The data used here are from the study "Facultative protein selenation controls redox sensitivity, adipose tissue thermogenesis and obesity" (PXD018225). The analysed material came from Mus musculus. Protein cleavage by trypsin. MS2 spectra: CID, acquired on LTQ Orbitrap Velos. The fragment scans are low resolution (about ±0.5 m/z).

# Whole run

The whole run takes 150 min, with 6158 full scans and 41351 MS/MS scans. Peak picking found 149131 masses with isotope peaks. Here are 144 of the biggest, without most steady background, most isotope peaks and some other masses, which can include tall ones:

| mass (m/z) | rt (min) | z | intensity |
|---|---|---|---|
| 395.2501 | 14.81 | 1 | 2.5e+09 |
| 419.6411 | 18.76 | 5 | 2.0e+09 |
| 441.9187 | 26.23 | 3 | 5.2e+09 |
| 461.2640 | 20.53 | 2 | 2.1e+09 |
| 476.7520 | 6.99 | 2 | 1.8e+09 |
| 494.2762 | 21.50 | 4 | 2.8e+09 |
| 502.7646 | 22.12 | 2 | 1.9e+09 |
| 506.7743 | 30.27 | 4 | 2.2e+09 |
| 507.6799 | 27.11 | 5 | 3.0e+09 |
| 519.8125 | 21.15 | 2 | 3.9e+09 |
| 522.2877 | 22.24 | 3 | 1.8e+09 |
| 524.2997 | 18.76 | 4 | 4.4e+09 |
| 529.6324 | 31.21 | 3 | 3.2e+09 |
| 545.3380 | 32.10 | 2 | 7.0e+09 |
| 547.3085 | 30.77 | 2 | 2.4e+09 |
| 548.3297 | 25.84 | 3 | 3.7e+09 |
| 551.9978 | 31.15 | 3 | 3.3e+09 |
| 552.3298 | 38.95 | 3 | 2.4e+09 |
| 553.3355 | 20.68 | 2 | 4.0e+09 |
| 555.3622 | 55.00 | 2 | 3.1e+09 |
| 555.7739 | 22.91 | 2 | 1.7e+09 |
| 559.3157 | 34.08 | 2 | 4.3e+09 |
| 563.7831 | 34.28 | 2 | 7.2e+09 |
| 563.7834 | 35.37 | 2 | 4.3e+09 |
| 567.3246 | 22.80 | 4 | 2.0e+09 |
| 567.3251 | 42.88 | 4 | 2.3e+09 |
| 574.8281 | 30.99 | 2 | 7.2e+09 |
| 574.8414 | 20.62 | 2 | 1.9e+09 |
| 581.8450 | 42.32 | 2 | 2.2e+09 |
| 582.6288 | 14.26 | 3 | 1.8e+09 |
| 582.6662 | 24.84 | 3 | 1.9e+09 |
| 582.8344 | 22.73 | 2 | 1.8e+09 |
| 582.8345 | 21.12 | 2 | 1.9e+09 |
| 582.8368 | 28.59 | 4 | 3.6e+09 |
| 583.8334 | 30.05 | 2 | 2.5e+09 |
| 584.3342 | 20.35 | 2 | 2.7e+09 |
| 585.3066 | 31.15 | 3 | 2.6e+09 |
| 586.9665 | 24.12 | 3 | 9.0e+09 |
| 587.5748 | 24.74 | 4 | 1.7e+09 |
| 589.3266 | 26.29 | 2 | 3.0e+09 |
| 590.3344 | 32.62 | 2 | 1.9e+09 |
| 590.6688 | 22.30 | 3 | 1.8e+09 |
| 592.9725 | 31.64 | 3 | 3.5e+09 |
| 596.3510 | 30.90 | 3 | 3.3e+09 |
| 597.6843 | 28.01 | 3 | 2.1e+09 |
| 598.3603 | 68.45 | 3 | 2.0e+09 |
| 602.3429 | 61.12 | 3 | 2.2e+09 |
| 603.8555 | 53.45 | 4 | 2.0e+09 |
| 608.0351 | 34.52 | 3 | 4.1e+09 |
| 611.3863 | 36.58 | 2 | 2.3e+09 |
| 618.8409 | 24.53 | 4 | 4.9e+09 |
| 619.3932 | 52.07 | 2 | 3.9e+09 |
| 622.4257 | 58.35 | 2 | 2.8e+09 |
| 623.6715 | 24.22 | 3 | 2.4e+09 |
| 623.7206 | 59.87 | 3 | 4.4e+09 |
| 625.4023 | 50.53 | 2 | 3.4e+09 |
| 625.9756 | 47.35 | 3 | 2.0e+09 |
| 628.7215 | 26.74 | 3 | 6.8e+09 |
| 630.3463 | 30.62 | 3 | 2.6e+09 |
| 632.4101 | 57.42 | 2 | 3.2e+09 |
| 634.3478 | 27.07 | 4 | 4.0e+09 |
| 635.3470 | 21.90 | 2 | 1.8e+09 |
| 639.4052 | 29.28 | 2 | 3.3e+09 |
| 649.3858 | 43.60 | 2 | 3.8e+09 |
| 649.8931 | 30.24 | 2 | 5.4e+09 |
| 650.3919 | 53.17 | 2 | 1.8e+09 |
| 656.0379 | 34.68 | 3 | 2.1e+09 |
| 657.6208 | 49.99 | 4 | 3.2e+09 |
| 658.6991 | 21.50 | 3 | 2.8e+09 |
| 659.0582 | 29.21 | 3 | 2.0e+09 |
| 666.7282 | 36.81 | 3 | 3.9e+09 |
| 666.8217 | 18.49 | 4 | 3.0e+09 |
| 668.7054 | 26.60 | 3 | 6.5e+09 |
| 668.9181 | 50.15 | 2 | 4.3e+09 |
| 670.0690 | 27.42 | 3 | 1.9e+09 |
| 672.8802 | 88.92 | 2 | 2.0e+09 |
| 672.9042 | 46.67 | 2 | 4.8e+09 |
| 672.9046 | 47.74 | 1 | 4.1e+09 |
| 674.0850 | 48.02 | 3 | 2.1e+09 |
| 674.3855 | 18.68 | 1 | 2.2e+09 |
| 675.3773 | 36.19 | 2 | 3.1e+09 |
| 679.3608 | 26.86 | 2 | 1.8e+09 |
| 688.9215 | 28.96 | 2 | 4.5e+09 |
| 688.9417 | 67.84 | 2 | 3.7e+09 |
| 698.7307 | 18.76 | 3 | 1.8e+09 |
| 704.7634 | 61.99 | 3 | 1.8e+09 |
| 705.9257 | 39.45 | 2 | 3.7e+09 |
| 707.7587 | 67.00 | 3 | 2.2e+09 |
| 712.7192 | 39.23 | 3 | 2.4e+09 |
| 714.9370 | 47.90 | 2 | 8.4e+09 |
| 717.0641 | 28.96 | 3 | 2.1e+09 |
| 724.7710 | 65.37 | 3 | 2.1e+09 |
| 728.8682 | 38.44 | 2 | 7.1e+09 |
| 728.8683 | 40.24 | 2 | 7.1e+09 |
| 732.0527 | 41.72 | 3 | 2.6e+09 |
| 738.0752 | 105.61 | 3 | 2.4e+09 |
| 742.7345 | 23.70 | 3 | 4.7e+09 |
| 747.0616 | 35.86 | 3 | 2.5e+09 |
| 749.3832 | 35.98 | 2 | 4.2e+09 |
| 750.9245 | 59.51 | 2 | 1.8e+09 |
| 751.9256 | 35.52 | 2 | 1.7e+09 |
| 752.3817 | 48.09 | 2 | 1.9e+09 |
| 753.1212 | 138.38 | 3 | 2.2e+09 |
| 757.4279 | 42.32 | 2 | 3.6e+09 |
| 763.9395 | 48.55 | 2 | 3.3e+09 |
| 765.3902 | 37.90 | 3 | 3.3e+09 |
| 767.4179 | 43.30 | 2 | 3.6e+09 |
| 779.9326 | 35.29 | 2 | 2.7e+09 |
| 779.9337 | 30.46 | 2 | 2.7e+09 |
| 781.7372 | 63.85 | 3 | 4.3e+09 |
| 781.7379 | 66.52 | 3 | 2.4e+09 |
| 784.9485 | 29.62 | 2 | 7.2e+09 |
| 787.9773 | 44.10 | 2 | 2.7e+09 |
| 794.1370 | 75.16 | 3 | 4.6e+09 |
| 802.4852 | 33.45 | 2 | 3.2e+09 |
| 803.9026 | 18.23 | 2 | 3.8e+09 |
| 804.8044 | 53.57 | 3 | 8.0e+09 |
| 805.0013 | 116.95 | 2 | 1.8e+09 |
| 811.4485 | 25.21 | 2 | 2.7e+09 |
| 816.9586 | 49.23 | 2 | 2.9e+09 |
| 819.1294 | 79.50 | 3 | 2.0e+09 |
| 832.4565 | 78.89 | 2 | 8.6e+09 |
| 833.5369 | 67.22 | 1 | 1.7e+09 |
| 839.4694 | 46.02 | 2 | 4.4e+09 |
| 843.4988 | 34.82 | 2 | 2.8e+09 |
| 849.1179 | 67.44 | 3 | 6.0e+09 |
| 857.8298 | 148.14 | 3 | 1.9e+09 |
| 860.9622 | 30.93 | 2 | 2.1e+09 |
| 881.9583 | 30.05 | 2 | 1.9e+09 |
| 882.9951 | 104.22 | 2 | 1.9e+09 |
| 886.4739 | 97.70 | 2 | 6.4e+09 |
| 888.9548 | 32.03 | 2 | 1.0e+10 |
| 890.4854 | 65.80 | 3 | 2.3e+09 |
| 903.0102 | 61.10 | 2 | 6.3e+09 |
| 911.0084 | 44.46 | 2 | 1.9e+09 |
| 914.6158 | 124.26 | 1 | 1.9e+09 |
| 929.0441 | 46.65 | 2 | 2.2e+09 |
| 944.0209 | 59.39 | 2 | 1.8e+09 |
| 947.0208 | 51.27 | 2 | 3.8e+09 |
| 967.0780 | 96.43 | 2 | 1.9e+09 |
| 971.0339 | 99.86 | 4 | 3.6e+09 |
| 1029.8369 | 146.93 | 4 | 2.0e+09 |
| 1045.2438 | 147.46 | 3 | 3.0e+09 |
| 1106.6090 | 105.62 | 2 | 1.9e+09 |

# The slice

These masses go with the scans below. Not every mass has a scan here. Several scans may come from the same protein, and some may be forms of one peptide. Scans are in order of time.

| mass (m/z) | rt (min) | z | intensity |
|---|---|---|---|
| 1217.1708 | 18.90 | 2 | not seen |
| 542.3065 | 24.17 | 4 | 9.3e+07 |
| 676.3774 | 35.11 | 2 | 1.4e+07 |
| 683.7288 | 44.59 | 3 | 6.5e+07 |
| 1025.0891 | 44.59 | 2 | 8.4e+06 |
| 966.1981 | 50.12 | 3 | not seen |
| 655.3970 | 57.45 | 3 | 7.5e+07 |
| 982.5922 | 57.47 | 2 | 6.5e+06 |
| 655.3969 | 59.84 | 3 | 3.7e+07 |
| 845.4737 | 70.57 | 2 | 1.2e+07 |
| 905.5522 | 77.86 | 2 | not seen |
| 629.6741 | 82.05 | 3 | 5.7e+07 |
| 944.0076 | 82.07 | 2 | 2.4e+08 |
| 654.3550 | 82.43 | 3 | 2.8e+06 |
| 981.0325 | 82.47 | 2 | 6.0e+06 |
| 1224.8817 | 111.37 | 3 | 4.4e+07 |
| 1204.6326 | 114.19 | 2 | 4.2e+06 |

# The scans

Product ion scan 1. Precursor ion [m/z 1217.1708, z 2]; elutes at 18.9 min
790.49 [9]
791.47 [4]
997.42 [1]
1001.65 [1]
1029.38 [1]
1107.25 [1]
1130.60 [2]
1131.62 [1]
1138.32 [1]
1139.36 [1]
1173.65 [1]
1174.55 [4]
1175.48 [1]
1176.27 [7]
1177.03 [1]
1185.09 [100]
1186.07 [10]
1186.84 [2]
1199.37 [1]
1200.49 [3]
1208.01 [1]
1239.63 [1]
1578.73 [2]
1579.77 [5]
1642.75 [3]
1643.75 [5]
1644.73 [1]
ID: [TMT6plex]-RK[TMT6plex]EEEHM[Oxidation]IDWVEK[TMT6plex] picked at isotope +1 (prob. 0.70)
Fragment matches: y4 790.49 | y4 iso1 791.47 | b9 1642.75 | b5 1130.60 | b5 iso1 1131.62

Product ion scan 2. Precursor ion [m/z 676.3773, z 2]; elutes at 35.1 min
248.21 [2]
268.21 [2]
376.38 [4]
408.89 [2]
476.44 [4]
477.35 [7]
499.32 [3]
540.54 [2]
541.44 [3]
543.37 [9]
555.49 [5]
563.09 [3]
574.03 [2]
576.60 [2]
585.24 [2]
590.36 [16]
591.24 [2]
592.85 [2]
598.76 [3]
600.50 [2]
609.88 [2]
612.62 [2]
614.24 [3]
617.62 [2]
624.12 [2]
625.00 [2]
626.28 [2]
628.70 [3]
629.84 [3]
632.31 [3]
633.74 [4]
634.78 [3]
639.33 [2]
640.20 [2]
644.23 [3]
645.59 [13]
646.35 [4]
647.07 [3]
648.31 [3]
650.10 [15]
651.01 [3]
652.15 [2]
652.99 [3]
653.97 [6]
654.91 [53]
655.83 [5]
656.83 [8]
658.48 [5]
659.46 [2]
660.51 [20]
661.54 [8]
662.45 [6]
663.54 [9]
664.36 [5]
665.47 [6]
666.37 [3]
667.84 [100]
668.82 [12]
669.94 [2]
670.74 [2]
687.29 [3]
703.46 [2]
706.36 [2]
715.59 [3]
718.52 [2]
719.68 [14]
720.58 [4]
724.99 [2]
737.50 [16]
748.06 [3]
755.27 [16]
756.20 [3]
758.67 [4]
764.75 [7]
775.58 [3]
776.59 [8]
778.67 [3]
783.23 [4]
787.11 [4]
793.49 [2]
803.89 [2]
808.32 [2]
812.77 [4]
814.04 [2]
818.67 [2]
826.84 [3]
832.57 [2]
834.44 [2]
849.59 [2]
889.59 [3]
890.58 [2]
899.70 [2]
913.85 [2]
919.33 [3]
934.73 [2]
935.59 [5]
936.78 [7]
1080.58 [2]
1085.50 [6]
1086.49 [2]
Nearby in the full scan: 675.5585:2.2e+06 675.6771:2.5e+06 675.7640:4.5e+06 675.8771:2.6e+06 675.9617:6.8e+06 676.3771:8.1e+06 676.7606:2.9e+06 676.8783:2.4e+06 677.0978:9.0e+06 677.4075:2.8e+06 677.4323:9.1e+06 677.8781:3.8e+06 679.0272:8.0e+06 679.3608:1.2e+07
ID: none found

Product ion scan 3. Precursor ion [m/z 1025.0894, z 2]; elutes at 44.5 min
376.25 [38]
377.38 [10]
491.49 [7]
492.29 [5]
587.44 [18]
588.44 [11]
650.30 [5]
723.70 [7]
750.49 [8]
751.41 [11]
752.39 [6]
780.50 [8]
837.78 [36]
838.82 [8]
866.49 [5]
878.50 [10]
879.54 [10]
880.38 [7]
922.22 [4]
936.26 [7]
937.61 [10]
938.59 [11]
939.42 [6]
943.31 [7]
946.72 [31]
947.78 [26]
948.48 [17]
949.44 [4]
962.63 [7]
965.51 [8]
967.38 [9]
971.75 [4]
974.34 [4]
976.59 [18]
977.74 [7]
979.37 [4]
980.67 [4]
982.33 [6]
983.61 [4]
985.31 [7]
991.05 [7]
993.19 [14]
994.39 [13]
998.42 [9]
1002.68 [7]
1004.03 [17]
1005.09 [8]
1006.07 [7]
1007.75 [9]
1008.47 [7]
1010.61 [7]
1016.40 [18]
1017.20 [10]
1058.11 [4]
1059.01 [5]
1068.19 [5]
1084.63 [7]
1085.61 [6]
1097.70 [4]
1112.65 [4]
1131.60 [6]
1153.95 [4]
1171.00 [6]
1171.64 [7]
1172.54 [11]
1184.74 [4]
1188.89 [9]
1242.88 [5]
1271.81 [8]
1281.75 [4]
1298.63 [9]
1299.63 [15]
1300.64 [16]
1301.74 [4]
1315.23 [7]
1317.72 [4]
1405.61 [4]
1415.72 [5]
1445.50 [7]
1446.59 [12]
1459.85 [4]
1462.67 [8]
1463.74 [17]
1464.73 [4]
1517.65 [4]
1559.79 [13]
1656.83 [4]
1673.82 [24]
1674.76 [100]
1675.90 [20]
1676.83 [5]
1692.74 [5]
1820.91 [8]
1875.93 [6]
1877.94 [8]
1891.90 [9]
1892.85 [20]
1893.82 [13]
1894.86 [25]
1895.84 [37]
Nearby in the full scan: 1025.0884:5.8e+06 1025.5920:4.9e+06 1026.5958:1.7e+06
ID: [TMT6plex]-K[TMT6plex]YGASFGEFIDK[TMT6plex] (prob. 0.99)
Fragment matches: y1 376.25 | b11^2+ 837.78 | b11 1673.82 | b1 587.44 | b5-17 948.48 | y10 1299.63 | y4 751.41 | b4 878.50 | y1 iso1 377.38 | y6 or a5 937.61 | b8 1298.63 | y11 1462.67 | b5 965.51 | b2 750.49 | y8 1171.64 | y4 iso1 752.39 | b5-17 iso1 949.44 | b11-17 1656.83 | b6 1112.65

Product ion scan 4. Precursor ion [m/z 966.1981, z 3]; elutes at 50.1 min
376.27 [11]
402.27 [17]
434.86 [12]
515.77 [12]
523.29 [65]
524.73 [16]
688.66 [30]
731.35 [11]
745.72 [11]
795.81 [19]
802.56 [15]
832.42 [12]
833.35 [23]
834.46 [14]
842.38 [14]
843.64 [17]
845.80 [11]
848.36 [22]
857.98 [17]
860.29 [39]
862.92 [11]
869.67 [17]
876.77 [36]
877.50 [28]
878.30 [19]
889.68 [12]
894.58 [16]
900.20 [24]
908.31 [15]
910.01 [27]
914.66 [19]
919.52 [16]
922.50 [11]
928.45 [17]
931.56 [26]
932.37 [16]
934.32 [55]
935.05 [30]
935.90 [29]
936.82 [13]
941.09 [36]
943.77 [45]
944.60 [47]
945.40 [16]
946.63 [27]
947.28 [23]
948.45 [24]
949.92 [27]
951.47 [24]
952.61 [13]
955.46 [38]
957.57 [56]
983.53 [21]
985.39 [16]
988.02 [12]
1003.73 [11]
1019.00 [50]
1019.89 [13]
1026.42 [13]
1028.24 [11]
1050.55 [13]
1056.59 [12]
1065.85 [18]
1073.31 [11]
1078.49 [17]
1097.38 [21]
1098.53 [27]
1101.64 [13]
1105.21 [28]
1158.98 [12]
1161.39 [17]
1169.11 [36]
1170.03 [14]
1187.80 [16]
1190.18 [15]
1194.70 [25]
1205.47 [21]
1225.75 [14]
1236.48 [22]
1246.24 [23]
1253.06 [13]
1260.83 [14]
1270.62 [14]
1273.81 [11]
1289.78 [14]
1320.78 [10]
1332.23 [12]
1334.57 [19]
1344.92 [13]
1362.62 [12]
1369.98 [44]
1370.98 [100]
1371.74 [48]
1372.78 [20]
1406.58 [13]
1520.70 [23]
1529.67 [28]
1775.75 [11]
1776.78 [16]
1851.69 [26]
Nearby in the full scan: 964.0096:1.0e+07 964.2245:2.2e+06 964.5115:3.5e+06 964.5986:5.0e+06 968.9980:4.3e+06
ID: [TMT6plex]-TC[Nethylmaleimide]TTVAFTQVNSEDK[TMT6plex]GALAK[TMT6plex] (prob. 0.99)
Fragment matches: y6^2+ 523.29 | y15^2+ 1019.00 | b17^2+ 1169.11 | y5 688.66 | b15^2+ 1105.21 | y13^2+ 910.01 | b6 931.56 | b11 1520.70 | y14^2+ 983.53 | y11^2+ or b12-18^2+ 795.81 | b7 1078.49 | b6 iso1 932.37 | b18^2+ 1225.75 | y8 1289.78 | y1 376.27

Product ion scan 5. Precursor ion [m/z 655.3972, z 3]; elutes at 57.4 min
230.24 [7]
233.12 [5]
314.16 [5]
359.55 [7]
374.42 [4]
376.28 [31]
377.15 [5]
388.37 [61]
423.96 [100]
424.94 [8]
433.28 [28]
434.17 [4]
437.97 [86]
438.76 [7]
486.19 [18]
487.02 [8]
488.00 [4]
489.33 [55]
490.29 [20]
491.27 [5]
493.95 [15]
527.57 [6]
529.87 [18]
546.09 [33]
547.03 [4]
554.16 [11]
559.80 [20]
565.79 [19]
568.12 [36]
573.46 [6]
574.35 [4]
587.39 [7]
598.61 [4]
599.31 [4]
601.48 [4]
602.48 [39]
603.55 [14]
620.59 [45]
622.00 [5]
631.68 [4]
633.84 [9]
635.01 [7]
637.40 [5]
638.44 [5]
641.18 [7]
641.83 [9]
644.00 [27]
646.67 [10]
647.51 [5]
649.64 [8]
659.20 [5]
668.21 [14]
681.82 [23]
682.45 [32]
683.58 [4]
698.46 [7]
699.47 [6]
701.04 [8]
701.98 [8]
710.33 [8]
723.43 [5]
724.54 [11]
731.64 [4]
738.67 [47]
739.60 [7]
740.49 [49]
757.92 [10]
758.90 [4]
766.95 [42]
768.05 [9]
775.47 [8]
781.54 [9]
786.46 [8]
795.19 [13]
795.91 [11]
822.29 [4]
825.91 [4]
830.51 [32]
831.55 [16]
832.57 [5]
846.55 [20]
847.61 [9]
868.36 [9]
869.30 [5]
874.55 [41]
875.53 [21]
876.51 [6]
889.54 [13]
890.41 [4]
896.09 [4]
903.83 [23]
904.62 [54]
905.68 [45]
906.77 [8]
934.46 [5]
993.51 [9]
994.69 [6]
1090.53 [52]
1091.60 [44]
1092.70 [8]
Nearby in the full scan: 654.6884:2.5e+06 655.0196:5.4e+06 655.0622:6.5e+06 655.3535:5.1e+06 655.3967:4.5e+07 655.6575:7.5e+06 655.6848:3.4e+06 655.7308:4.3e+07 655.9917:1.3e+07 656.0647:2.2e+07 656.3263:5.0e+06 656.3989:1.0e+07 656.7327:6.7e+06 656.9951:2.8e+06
ID: [TMT6plex]-K[TMT6plex]MGVPYC[Nethylmaleimide]IIK[TMT6plex] (prob. 0.99)
Fragment matches: b4^2+ 437.97 | b3^2+ 388.37 | y2 489.33 | y6 1090.53 | b8^2+ 738.67 | y6 iso1 1091.60 | b4 874.55 | y3 602.48 | b6^2+ 568.12 | y6^2+ 546.09 | y4 830.51 | y1 376.28 | b7^2+ 681.82 | b4 iso1 875.53 | a4 846.55 | y2 iso1 490.29 | b5^2+ 486.19 | y4 iso1 831.55 | y3 iso1 603.55 | b9^2+ 795.19 | y5 993.51 | b3 775.47 | b1 587.39 | y5 iso1 994.69 | y1 iso1 377.15

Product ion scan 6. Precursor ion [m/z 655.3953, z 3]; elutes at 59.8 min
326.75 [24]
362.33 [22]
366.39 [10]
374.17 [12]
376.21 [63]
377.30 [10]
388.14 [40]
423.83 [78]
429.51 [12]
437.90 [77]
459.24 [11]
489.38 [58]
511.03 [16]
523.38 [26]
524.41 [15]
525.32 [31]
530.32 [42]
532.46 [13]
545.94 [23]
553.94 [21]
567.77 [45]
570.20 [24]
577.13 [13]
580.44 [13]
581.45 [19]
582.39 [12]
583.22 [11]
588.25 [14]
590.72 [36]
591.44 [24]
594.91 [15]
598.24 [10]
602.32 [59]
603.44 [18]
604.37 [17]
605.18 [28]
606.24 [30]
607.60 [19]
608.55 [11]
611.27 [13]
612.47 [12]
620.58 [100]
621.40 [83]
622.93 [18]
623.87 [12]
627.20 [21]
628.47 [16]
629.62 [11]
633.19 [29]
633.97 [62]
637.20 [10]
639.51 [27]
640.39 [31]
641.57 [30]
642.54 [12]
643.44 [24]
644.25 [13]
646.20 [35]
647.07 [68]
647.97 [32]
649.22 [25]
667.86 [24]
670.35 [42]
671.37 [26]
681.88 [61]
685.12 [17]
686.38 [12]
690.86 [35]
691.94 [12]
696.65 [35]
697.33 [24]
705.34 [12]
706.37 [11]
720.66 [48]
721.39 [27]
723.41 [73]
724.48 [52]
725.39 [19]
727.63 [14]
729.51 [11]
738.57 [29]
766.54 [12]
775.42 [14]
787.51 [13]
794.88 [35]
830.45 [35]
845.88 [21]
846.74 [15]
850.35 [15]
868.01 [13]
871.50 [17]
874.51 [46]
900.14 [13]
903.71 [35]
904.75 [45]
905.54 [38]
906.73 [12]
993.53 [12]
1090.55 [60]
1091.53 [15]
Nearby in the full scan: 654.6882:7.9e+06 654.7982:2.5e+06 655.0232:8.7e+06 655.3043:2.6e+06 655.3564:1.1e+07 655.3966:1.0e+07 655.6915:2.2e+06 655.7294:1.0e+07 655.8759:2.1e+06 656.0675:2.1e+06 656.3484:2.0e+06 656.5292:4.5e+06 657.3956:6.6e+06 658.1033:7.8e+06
The same precursor as scan 5, but 2 min later. The peaks in common include that scan's b9^2+, y1, y2, y3, y4, y5, y6 and y6^2+.
ID: [TMT6plex]-K[TMT6plex]MGVPYC[Nethylmaleimide]IIK[TMT6plex] (prob. 0.99)
Fragment matches: b4^2+ 437.90 | y1 376.21 | b7^2+ 681.88 | y6 1090.55 | y3 602.32 | y2 489.38 | b4 874.51 | b6^2+ 567.77 | y4 830.45 | b9^2+ 794.88 | b8^2+ 738.57 | y6^2+ 545.94 | y3 iso1 603.44 | y6 iso1 1091.53 | b3 775.42 | y5 993.53 | y1 iso1 377.30

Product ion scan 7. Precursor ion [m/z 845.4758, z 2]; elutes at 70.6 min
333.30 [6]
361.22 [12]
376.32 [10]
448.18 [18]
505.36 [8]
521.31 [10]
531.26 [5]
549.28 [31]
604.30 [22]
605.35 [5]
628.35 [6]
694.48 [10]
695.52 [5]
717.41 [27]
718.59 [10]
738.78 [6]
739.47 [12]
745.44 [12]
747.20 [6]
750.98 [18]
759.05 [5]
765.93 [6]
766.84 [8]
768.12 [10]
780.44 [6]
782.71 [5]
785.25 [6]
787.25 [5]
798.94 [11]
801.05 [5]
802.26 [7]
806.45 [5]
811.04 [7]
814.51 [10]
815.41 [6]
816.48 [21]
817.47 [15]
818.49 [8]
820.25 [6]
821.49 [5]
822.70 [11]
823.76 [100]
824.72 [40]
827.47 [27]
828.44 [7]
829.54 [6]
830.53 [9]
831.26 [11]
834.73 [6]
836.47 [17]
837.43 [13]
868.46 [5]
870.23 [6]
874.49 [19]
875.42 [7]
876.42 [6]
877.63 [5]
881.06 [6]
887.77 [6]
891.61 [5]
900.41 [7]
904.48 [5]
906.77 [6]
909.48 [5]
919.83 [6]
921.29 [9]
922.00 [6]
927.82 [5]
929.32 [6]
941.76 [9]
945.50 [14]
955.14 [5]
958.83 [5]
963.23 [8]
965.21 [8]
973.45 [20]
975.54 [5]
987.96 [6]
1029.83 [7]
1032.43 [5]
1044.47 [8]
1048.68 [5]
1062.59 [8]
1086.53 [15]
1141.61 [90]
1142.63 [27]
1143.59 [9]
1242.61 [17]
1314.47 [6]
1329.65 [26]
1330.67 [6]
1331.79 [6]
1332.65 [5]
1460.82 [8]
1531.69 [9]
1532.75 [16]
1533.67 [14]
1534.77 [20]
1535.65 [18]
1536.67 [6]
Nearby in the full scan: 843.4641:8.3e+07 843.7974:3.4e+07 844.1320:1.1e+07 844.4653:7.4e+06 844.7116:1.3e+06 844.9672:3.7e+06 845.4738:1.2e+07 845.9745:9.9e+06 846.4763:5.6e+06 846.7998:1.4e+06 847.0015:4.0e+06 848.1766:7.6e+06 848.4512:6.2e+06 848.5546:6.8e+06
ID: [TMT6plex]-MSTPVEVLC[Nethylmaleimide]K[TMT6plex] (prob. 0.99)
Fragment matches: y7 1141.61 | b3 549.28 | y3 717.41 | y7 iso1 1142.63 | y9 1329.65 | y2 604.30 | y4 816.48 | b7 973.45 | b6 874.49 | b2 448.18 | y8 1242.61 | parent-18^2+ 836.47 | b8 1086.53 | y5 945.50 | b5 745.44 | b1 361.22 | y1 376.32 | a3 521.31 | y3 iso1 718.59 | y6 1044.47 | b6 iso1 875.42 | b4-18 628.35 | a1 333.30 | y9 iso1 1330.67 | b3-18 531.26 | y2 iso1 605.35

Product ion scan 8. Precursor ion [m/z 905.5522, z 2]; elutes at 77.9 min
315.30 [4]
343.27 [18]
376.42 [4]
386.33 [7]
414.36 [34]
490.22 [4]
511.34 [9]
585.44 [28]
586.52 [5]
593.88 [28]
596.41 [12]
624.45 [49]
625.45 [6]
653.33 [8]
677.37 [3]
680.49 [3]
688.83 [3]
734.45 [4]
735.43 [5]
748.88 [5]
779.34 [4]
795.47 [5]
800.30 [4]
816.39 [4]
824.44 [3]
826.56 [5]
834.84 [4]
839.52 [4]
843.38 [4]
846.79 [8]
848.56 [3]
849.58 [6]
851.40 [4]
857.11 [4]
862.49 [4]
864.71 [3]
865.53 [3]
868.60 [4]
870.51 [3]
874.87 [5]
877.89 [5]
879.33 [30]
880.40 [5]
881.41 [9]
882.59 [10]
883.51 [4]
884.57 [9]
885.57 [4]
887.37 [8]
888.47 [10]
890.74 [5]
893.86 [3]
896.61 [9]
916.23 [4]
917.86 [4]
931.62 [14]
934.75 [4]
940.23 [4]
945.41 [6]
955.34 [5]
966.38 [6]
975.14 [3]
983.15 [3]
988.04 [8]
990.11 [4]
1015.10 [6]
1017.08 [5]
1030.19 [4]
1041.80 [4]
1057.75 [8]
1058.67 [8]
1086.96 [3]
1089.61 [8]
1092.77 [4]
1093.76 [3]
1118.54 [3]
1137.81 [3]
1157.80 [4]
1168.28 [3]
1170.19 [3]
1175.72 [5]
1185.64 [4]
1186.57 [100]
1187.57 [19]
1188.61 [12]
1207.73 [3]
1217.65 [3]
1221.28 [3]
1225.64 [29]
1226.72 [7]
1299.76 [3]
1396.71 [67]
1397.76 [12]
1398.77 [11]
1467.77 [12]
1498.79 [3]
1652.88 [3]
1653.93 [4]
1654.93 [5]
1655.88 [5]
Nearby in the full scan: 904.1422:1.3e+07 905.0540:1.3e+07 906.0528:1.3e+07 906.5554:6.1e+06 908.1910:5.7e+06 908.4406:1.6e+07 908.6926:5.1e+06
ID: [TMT6plex]-LAPLPPLPEYGGK[TMT6plex] (prob. 0.99)
Fragment matches: y9 1186.57 | y11 1396.71 | b4 624.45 | b2 414.36 | y6 879.33 | y9^2+ 593.88 | y9 iso1 1187.57 | b1 343.27 | b7 931.62 | y11 iso1 1397.76 | a4 596.41 | y12 1467.77 | b3 511.34 | parent-18^2+ 896.61 | y8 1089.61 | y4 653.33 | a2 386.33 | b4 iso1 625.45 | y6 iso1 880.40 | y12^2+ 734.45 | y1 376.42 | a1 315.30 | y6-17 862.49 | b9 1157.80 | y10 1299.76

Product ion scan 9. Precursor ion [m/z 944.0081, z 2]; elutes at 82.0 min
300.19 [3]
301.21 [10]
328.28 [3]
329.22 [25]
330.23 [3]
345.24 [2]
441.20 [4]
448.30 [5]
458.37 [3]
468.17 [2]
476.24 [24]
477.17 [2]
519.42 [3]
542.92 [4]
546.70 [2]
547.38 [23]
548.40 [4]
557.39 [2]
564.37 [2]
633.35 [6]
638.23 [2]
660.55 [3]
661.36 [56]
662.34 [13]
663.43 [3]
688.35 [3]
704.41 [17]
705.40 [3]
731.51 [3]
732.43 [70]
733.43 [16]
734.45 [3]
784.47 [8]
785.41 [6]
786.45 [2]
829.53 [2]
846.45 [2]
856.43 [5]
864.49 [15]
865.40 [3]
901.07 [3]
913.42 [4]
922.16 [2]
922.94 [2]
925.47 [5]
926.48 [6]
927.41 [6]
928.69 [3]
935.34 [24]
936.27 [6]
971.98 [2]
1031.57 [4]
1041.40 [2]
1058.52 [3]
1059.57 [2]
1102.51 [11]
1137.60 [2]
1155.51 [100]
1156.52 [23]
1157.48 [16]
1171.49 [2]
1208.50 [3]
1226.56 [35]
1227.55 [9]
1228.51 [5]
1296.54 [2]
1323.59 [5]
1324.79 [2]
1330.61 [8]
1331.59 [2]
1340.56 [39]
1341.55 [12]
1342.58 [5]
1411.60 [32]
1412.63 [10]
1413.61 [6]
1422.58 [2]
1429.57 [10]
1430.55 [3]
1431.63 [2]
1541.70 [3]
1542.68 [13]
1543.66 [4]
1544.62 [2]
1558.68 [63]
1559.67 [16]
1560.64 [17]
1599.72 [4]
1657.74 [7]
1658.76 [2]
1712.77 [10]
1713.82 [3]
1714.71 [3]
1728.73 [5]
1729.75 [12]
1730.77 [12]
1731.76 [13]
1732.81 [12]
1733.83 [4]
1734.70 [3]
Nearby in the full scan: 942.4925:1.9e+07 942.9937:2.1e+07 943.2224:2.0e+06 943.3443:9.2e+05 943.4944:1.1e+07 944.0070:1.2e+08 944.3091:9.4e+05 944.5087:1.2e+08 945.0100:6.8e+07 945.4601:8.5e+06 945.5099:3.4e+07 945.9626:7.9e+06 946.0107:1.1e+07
ID: [TMT6plex]-VFANAPDSAC[Nethylmaleimide]VIGLR (prob. 0.99)
Fragment matches: y10 1155.51 | b5 732.43 | y14 1558.68 | b4 661.36 | y12 1340.56 | y11 1226.56 | y13 1411.60 | b1 329.22 | b2 476.24 | y10 iso1 1156.52 | b3 547.38 | a5 704.41 | b5 iso1 733.43 | y14 iso1 1559.67 | b4 iso1 662.34 | b12 1542.68 | y12 iso1 1341.55 | b9 1102.51 | b14 1712.77 | a1 301.21 | b11 1429.57 | y11 iso1 1227.55 | b10 1330.61 | b7-17 927.41 | a4 633.35 | y6 785.41 | y7 856.43 | a2 448.30 | y12-17 1323.59 | y8-18 925.47 | b13 1599.72 | y4-17 441.20 | b12 iso1 1543.66 | b3 iso1 548.40 | b8 1031.57 | y9 1058.52 | a3 519.42 | y14-17 1541.70 | b14 iso1 1713.82 | b11 iso1 1430.55 | y11-18 1208.50 | y3 345.24 | b6 829.53 | y10-18 1137.60 | b2 iso1 477.17 | y5 557.39 | y9 iso1 1059.57 | y6 iso1 786.45 | b10 iso1 1331.59 | y9-17 1041.40

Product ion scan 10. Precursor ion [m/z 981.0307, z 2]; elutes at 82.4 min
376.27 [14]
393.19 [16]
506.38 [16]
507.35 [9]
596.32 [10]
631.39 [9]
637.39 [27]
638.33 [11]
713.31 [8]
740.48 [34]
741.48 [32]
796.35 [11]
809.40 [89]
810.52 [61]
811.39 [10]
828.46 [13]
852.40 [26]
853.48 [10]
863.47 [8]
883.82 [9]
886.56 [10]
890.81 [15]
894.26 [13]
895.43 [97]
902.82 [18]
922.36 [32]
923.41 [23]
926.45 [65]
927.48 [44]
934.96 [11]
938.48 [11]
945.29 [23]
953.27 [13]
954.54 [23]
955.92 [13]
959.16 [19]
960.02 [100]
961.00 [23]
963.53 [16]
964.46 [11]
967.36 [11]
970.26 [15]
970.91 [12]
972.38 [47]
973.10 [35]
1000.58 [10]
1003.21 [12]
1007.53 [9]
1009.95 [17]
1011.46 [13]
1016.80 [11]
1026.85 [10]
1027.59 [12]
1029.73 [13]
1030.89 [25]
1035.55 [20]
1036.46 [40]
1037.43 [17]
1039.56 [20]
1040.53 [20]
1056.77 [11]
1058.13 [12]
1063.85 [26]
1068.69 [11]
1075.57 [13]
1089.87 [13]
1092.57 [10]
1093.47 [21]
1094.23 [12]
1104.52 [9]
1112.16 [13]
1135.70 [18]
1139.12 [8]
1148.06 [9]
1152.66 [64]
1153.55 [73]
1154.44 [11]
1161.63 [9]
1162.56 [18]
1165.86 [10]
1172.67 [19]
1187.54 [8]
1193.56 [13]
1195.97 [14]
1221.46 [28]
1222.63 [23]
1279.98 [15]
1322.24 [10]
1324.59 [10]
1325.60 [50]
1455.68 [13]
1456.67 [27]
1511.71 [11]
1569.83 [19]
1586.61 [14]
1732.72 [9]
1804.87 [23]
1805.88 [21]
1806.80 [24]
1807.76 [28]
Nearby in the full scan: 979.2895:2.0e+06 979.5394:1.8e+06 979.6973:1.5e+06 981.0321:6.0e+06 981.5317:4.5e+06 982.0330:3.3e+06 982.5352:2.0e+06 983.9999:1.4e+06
ID: [TMT6plex]-YLMGDLLGEGSYGK[TMT6plex] (prob. 0.99)
Fragment matches: b5 809.40 | y7 926.45 | y9 1152.66 | parent-18^2+ 972.38 | y7 iso1 927.48 | y5 740.48 | b6 922.36 | b3 637.39 | y6-17 852.40 | b6 iso1 923.41 | y8 1039.56 | b7 1035.55 | b2 506.38 | b1 393.19 | y1 376.27 | y12 1455.68 | b3 iso1 638.33 | y3 596.32 | b8 1092.57 | y11 1324.59 | y6-17 iso1 853.48 | a7 1007.53

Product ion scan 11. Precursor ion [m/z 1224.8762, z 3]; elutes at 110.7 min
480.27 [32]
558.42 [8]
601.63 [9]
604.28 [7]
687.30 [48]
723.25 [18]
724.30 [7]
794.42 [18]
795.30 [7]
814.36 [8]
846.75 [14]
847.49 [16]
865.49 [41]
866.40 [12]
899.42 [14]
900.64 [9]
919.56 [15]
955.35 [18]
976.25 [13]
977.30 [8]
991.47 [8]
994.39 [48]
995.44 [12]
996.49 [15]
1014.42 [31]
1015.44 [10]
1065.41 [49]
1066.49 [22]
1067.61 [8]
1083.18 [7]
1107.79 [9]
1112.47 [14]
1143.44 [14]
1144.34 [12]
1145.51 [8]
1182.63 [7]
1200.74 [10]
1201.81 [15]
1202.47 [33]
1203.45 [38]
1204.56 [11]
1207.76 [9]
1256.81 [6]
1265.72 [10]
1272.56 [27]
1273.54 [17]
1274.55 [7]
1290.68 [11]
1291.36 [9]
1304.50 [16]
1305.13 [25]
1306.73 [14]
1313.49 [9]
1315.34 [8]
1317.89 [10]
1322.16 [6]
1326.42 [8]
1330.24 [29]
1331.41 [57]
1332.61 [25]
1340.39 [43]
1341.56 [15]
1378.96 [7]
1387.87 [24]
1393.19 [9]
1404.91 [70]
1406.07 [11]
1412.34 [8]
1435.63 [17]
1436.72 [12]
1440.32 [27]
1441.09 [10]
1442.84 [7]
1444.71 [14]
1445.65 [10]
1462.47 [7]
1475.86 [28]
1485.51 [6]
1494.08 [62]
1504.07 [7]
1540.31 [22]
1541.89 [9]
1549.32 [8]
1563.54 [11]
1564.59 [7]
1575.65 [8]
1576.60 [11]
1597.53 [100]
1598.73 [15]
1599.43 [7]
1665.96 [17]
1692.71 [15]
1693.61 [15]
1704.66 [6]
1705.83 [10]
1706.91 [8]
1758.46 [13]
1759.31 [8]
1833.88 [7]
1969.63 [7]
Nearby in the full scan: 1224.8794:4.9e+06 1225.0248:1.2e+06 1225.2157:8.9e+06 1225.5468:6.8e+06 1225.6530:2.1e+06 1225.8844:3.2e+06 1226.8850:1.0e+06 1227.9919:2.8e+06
ID: [TMT6plex]-LSGAEPDDEEYQEFEEMLEHAEAAQDFASR (prob. 0.99)
Fragment matches: b26^2+ 1597.53 | b22^2+ 1404.91 | y25^2+ 1494.08 | y12 1331.41 | y10 1065.41 | y9 994.39 | b5 687.30 | b21^2+ 1340.39 | y8 865.49 | y11 1202.47 | y4 480.27 | b8 1014.42 | y22^2+ 1330.24 | b24^2+ 1475.86 | b23^2+ 1440.32 | b10 1272.56 | y12 iso1 1332.61 | y23^2+ 1387.87 | y10 iso1 1066.49 | y7 794.42 | y6 723.25 | y29^2+ 1665.96 | b11 1435.63 | b10 iso1 1273.54 | b20^2+ 1304.50 | b13 iso1 1693.61 | b13 1692.71 | b8-18 or y25^3+ 996.49 | y13 1444.71 | b9 1143.44 | b7 899.42 | y8 iso1 866.40 | b11 iso1 1436.72 | y9 iso1 995.44 | b9 iso1 1144.34 | b12 1563.54 | y13 iso1 1445.65 | y21^2+ 1265.72 | b8 iso1 1015.44 | y12-18 1313.49 | y14 1575.65 | y26-18^2+ 1549.32 | b4 558.42 | b12 iso1 1564.59 | y16 1833.88 | y7 iso1 795.30 | y6 iso1 724.30 | y15 1704.66

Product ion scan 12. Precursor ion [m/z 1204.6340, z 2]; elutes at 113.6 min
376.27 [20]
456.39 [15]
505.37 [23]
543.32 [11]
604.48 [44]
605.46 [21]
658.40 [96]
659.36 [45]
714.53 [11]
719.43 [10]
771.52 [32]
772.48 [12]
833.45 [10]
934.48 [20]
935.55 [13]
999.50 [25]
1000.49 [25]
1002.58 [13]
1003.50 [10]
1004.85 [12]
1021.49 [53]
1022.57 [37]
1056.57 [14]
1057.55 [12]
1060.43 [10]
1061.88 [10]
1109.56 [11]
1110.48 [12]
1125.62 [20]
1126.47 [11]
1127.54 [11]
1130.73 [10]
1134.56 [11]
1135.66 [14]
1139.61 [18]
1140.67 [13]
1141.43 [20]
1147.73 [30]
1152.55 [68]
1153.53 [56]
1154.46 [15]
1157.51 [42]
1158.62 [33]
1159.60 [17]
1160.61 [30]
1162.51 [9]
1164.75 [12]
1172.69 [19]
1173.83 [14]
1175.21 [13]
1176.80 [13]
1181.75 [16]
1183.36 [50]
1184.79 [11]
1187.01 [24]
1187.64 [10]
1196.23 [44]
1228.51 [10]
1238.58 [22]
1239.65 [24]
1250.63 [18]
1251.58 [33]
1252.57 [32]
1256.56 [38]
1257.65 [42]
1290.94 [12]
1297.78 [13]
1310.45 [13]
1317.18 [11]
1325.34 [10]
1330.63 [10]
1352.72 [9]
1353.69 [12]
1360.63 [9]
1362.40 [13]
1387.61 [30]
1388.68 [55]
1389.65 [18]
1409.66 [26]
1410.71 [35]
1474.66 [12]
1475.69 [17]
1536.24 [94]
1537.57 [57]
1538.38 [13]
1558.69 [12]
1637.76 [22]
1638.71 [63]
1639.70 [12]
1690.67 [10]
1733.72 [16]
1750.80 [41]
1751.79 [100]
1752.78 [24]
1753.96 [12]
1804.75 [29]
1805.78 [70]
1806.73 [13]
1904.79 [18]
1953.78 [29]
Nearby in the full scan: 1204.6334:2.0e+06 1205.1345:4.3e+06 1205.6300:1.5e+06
ID: [TMT6plex]-LLSDLC[Nethylmaleimide]GTVMSTNDVEK[TMT6plex] (prob. 0.99)
Fragment matches: b4 658.40 | y8 1152.55 | y8 iso1 1153.53 | y7 1021.49 | b4 iso1 659.36 | y3 604.48 | b8 1157.51 | y13 1750.80 | b9 1256.56 | y7 iso1 1022.57 | b8 iso1 1158.62 | y9 1251.58 | y9 iso1 1252.57 | b5 771.52 | b10 1387.61 | b14 1804.75 | y11 1409.66 | b6 999.50 | y2 505.37 | y12 1637.76 | b9-18 1238.58 | y3 iso1 605.46 | y1 376.27 | y6 934.48 | b8-18 1139.61 | b2 456.39 | b7 1056.57 | y6 iso1 935.55 | b8-18 iso1 1140.67 | b5 iso1 772.48 | b11 1474.66 | b3 543.32 | y8-18 1134.56 | y5 833.45 | y4 719.43 | y10 1352.72

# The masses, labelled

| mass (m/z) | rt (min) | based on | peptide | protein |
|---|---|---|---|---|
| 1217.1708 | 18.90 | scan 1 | [TMT6plex]-RK[TMT6plex]EEEHM[Oxidation]IDWVEK[TMT6plex] picked at isotope +1 (uncertain) | Atp5pb, if the peptide is right |
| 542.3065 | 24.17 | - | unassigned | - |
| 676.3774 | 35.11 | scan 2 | unassigned | - |
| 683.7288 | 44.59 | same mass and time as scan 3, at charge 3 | [TMT6plex]-K[TMT6plex]YGASFGEFIDK[TMT6plex] | Atp5pb |
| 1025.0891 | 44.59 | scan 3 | [TMT6plex]-K[TMT6plex]YGASFGEFIDK[TMT6plex] | Atp5pb |
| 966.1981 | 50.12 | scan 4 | [TMT6plex]-TC[Nethylmaleimide]TTVAFTQVNSEDK[TMT6plex]GALAK[TMT6plex] | Rpl7a |
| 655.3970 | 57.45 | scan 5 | [TMT6plex]-K[TMT6plex]MGVPYC[Nethylmaleimide]IIK[TMT6plex] | Rpl7a |
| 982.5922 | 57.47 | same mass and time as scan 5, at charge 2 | [TMT6plex]-K[TMT6plex]MGVPYC[Nethylmaleimide]IIK[TMT6plex] | Rpl7a |
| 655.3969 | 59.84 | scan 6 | [TMT6plex]-K[TMT6plex]MGVPYC[Nethylmaleimide]IIK[TMT6plex] | Rpl7a |
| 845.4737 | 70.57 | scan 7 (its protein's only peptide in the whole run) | [TMT6plex]-MSTPVEVLC[Nethylmaleimide]K[TMT6plex] | Csnk1a1 (rests on one peptide) |
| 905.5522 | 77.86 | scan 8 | [TMT6plex]-LAPLPPLPEYGGK[TMT6plex] | Atp5pb |
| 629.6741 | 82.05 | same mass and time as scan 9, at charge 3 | [TMT6plex]-VFANAPDSAC[Nethylmaleimide]VIGLR | Pfkl |
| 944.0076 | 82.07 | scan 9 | [TMT6plex]-VFANAPDSAC[Nethylmaleimide]VIGLR | Pfkl |
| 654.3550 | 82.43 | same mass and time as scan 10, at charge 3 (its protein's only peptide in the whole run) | [TMT6plex]-YLMGDLLGEGSYGK[TMT6plex] | Stk11 (rests on one peptide) |
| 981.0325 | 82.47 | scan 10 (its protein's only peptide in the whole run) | [TMT6plex]-YLMGDLLGEGSYGK[TMT6plex] | Stk11 (rests on one peptide) |
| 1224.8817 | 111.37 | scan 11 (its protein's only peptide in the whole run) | [TMT6plex]-LSGAEPDDEEYQEFEEMLEHAEAAQDFASR | Vmp1 (rests on one peptide) |
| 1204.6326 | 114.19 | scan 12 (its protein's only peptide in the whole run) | [TMT6plex]-LLSDLC[Nethylmaleimide]GTVMSTNDVEK[TMT6plex] | Pdcd4 (rests on one peptide) |

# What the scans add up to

- Scans 3 and 8: 2 peptides of ATP synthase peripheral stalk subunit b, mitochondrial (Atp5pb, Q9CQQ7). These scans cover residues 41-53 and 115-126 of its 256 residues. Scan 1 may belong here too.
- Scans 4, 5 and 6: 2 peptides of Large ribosomal subunit protein eL8 (Rpl7a, P12970). These scans cover residues 176-185 and 198-217 of its 266 residues.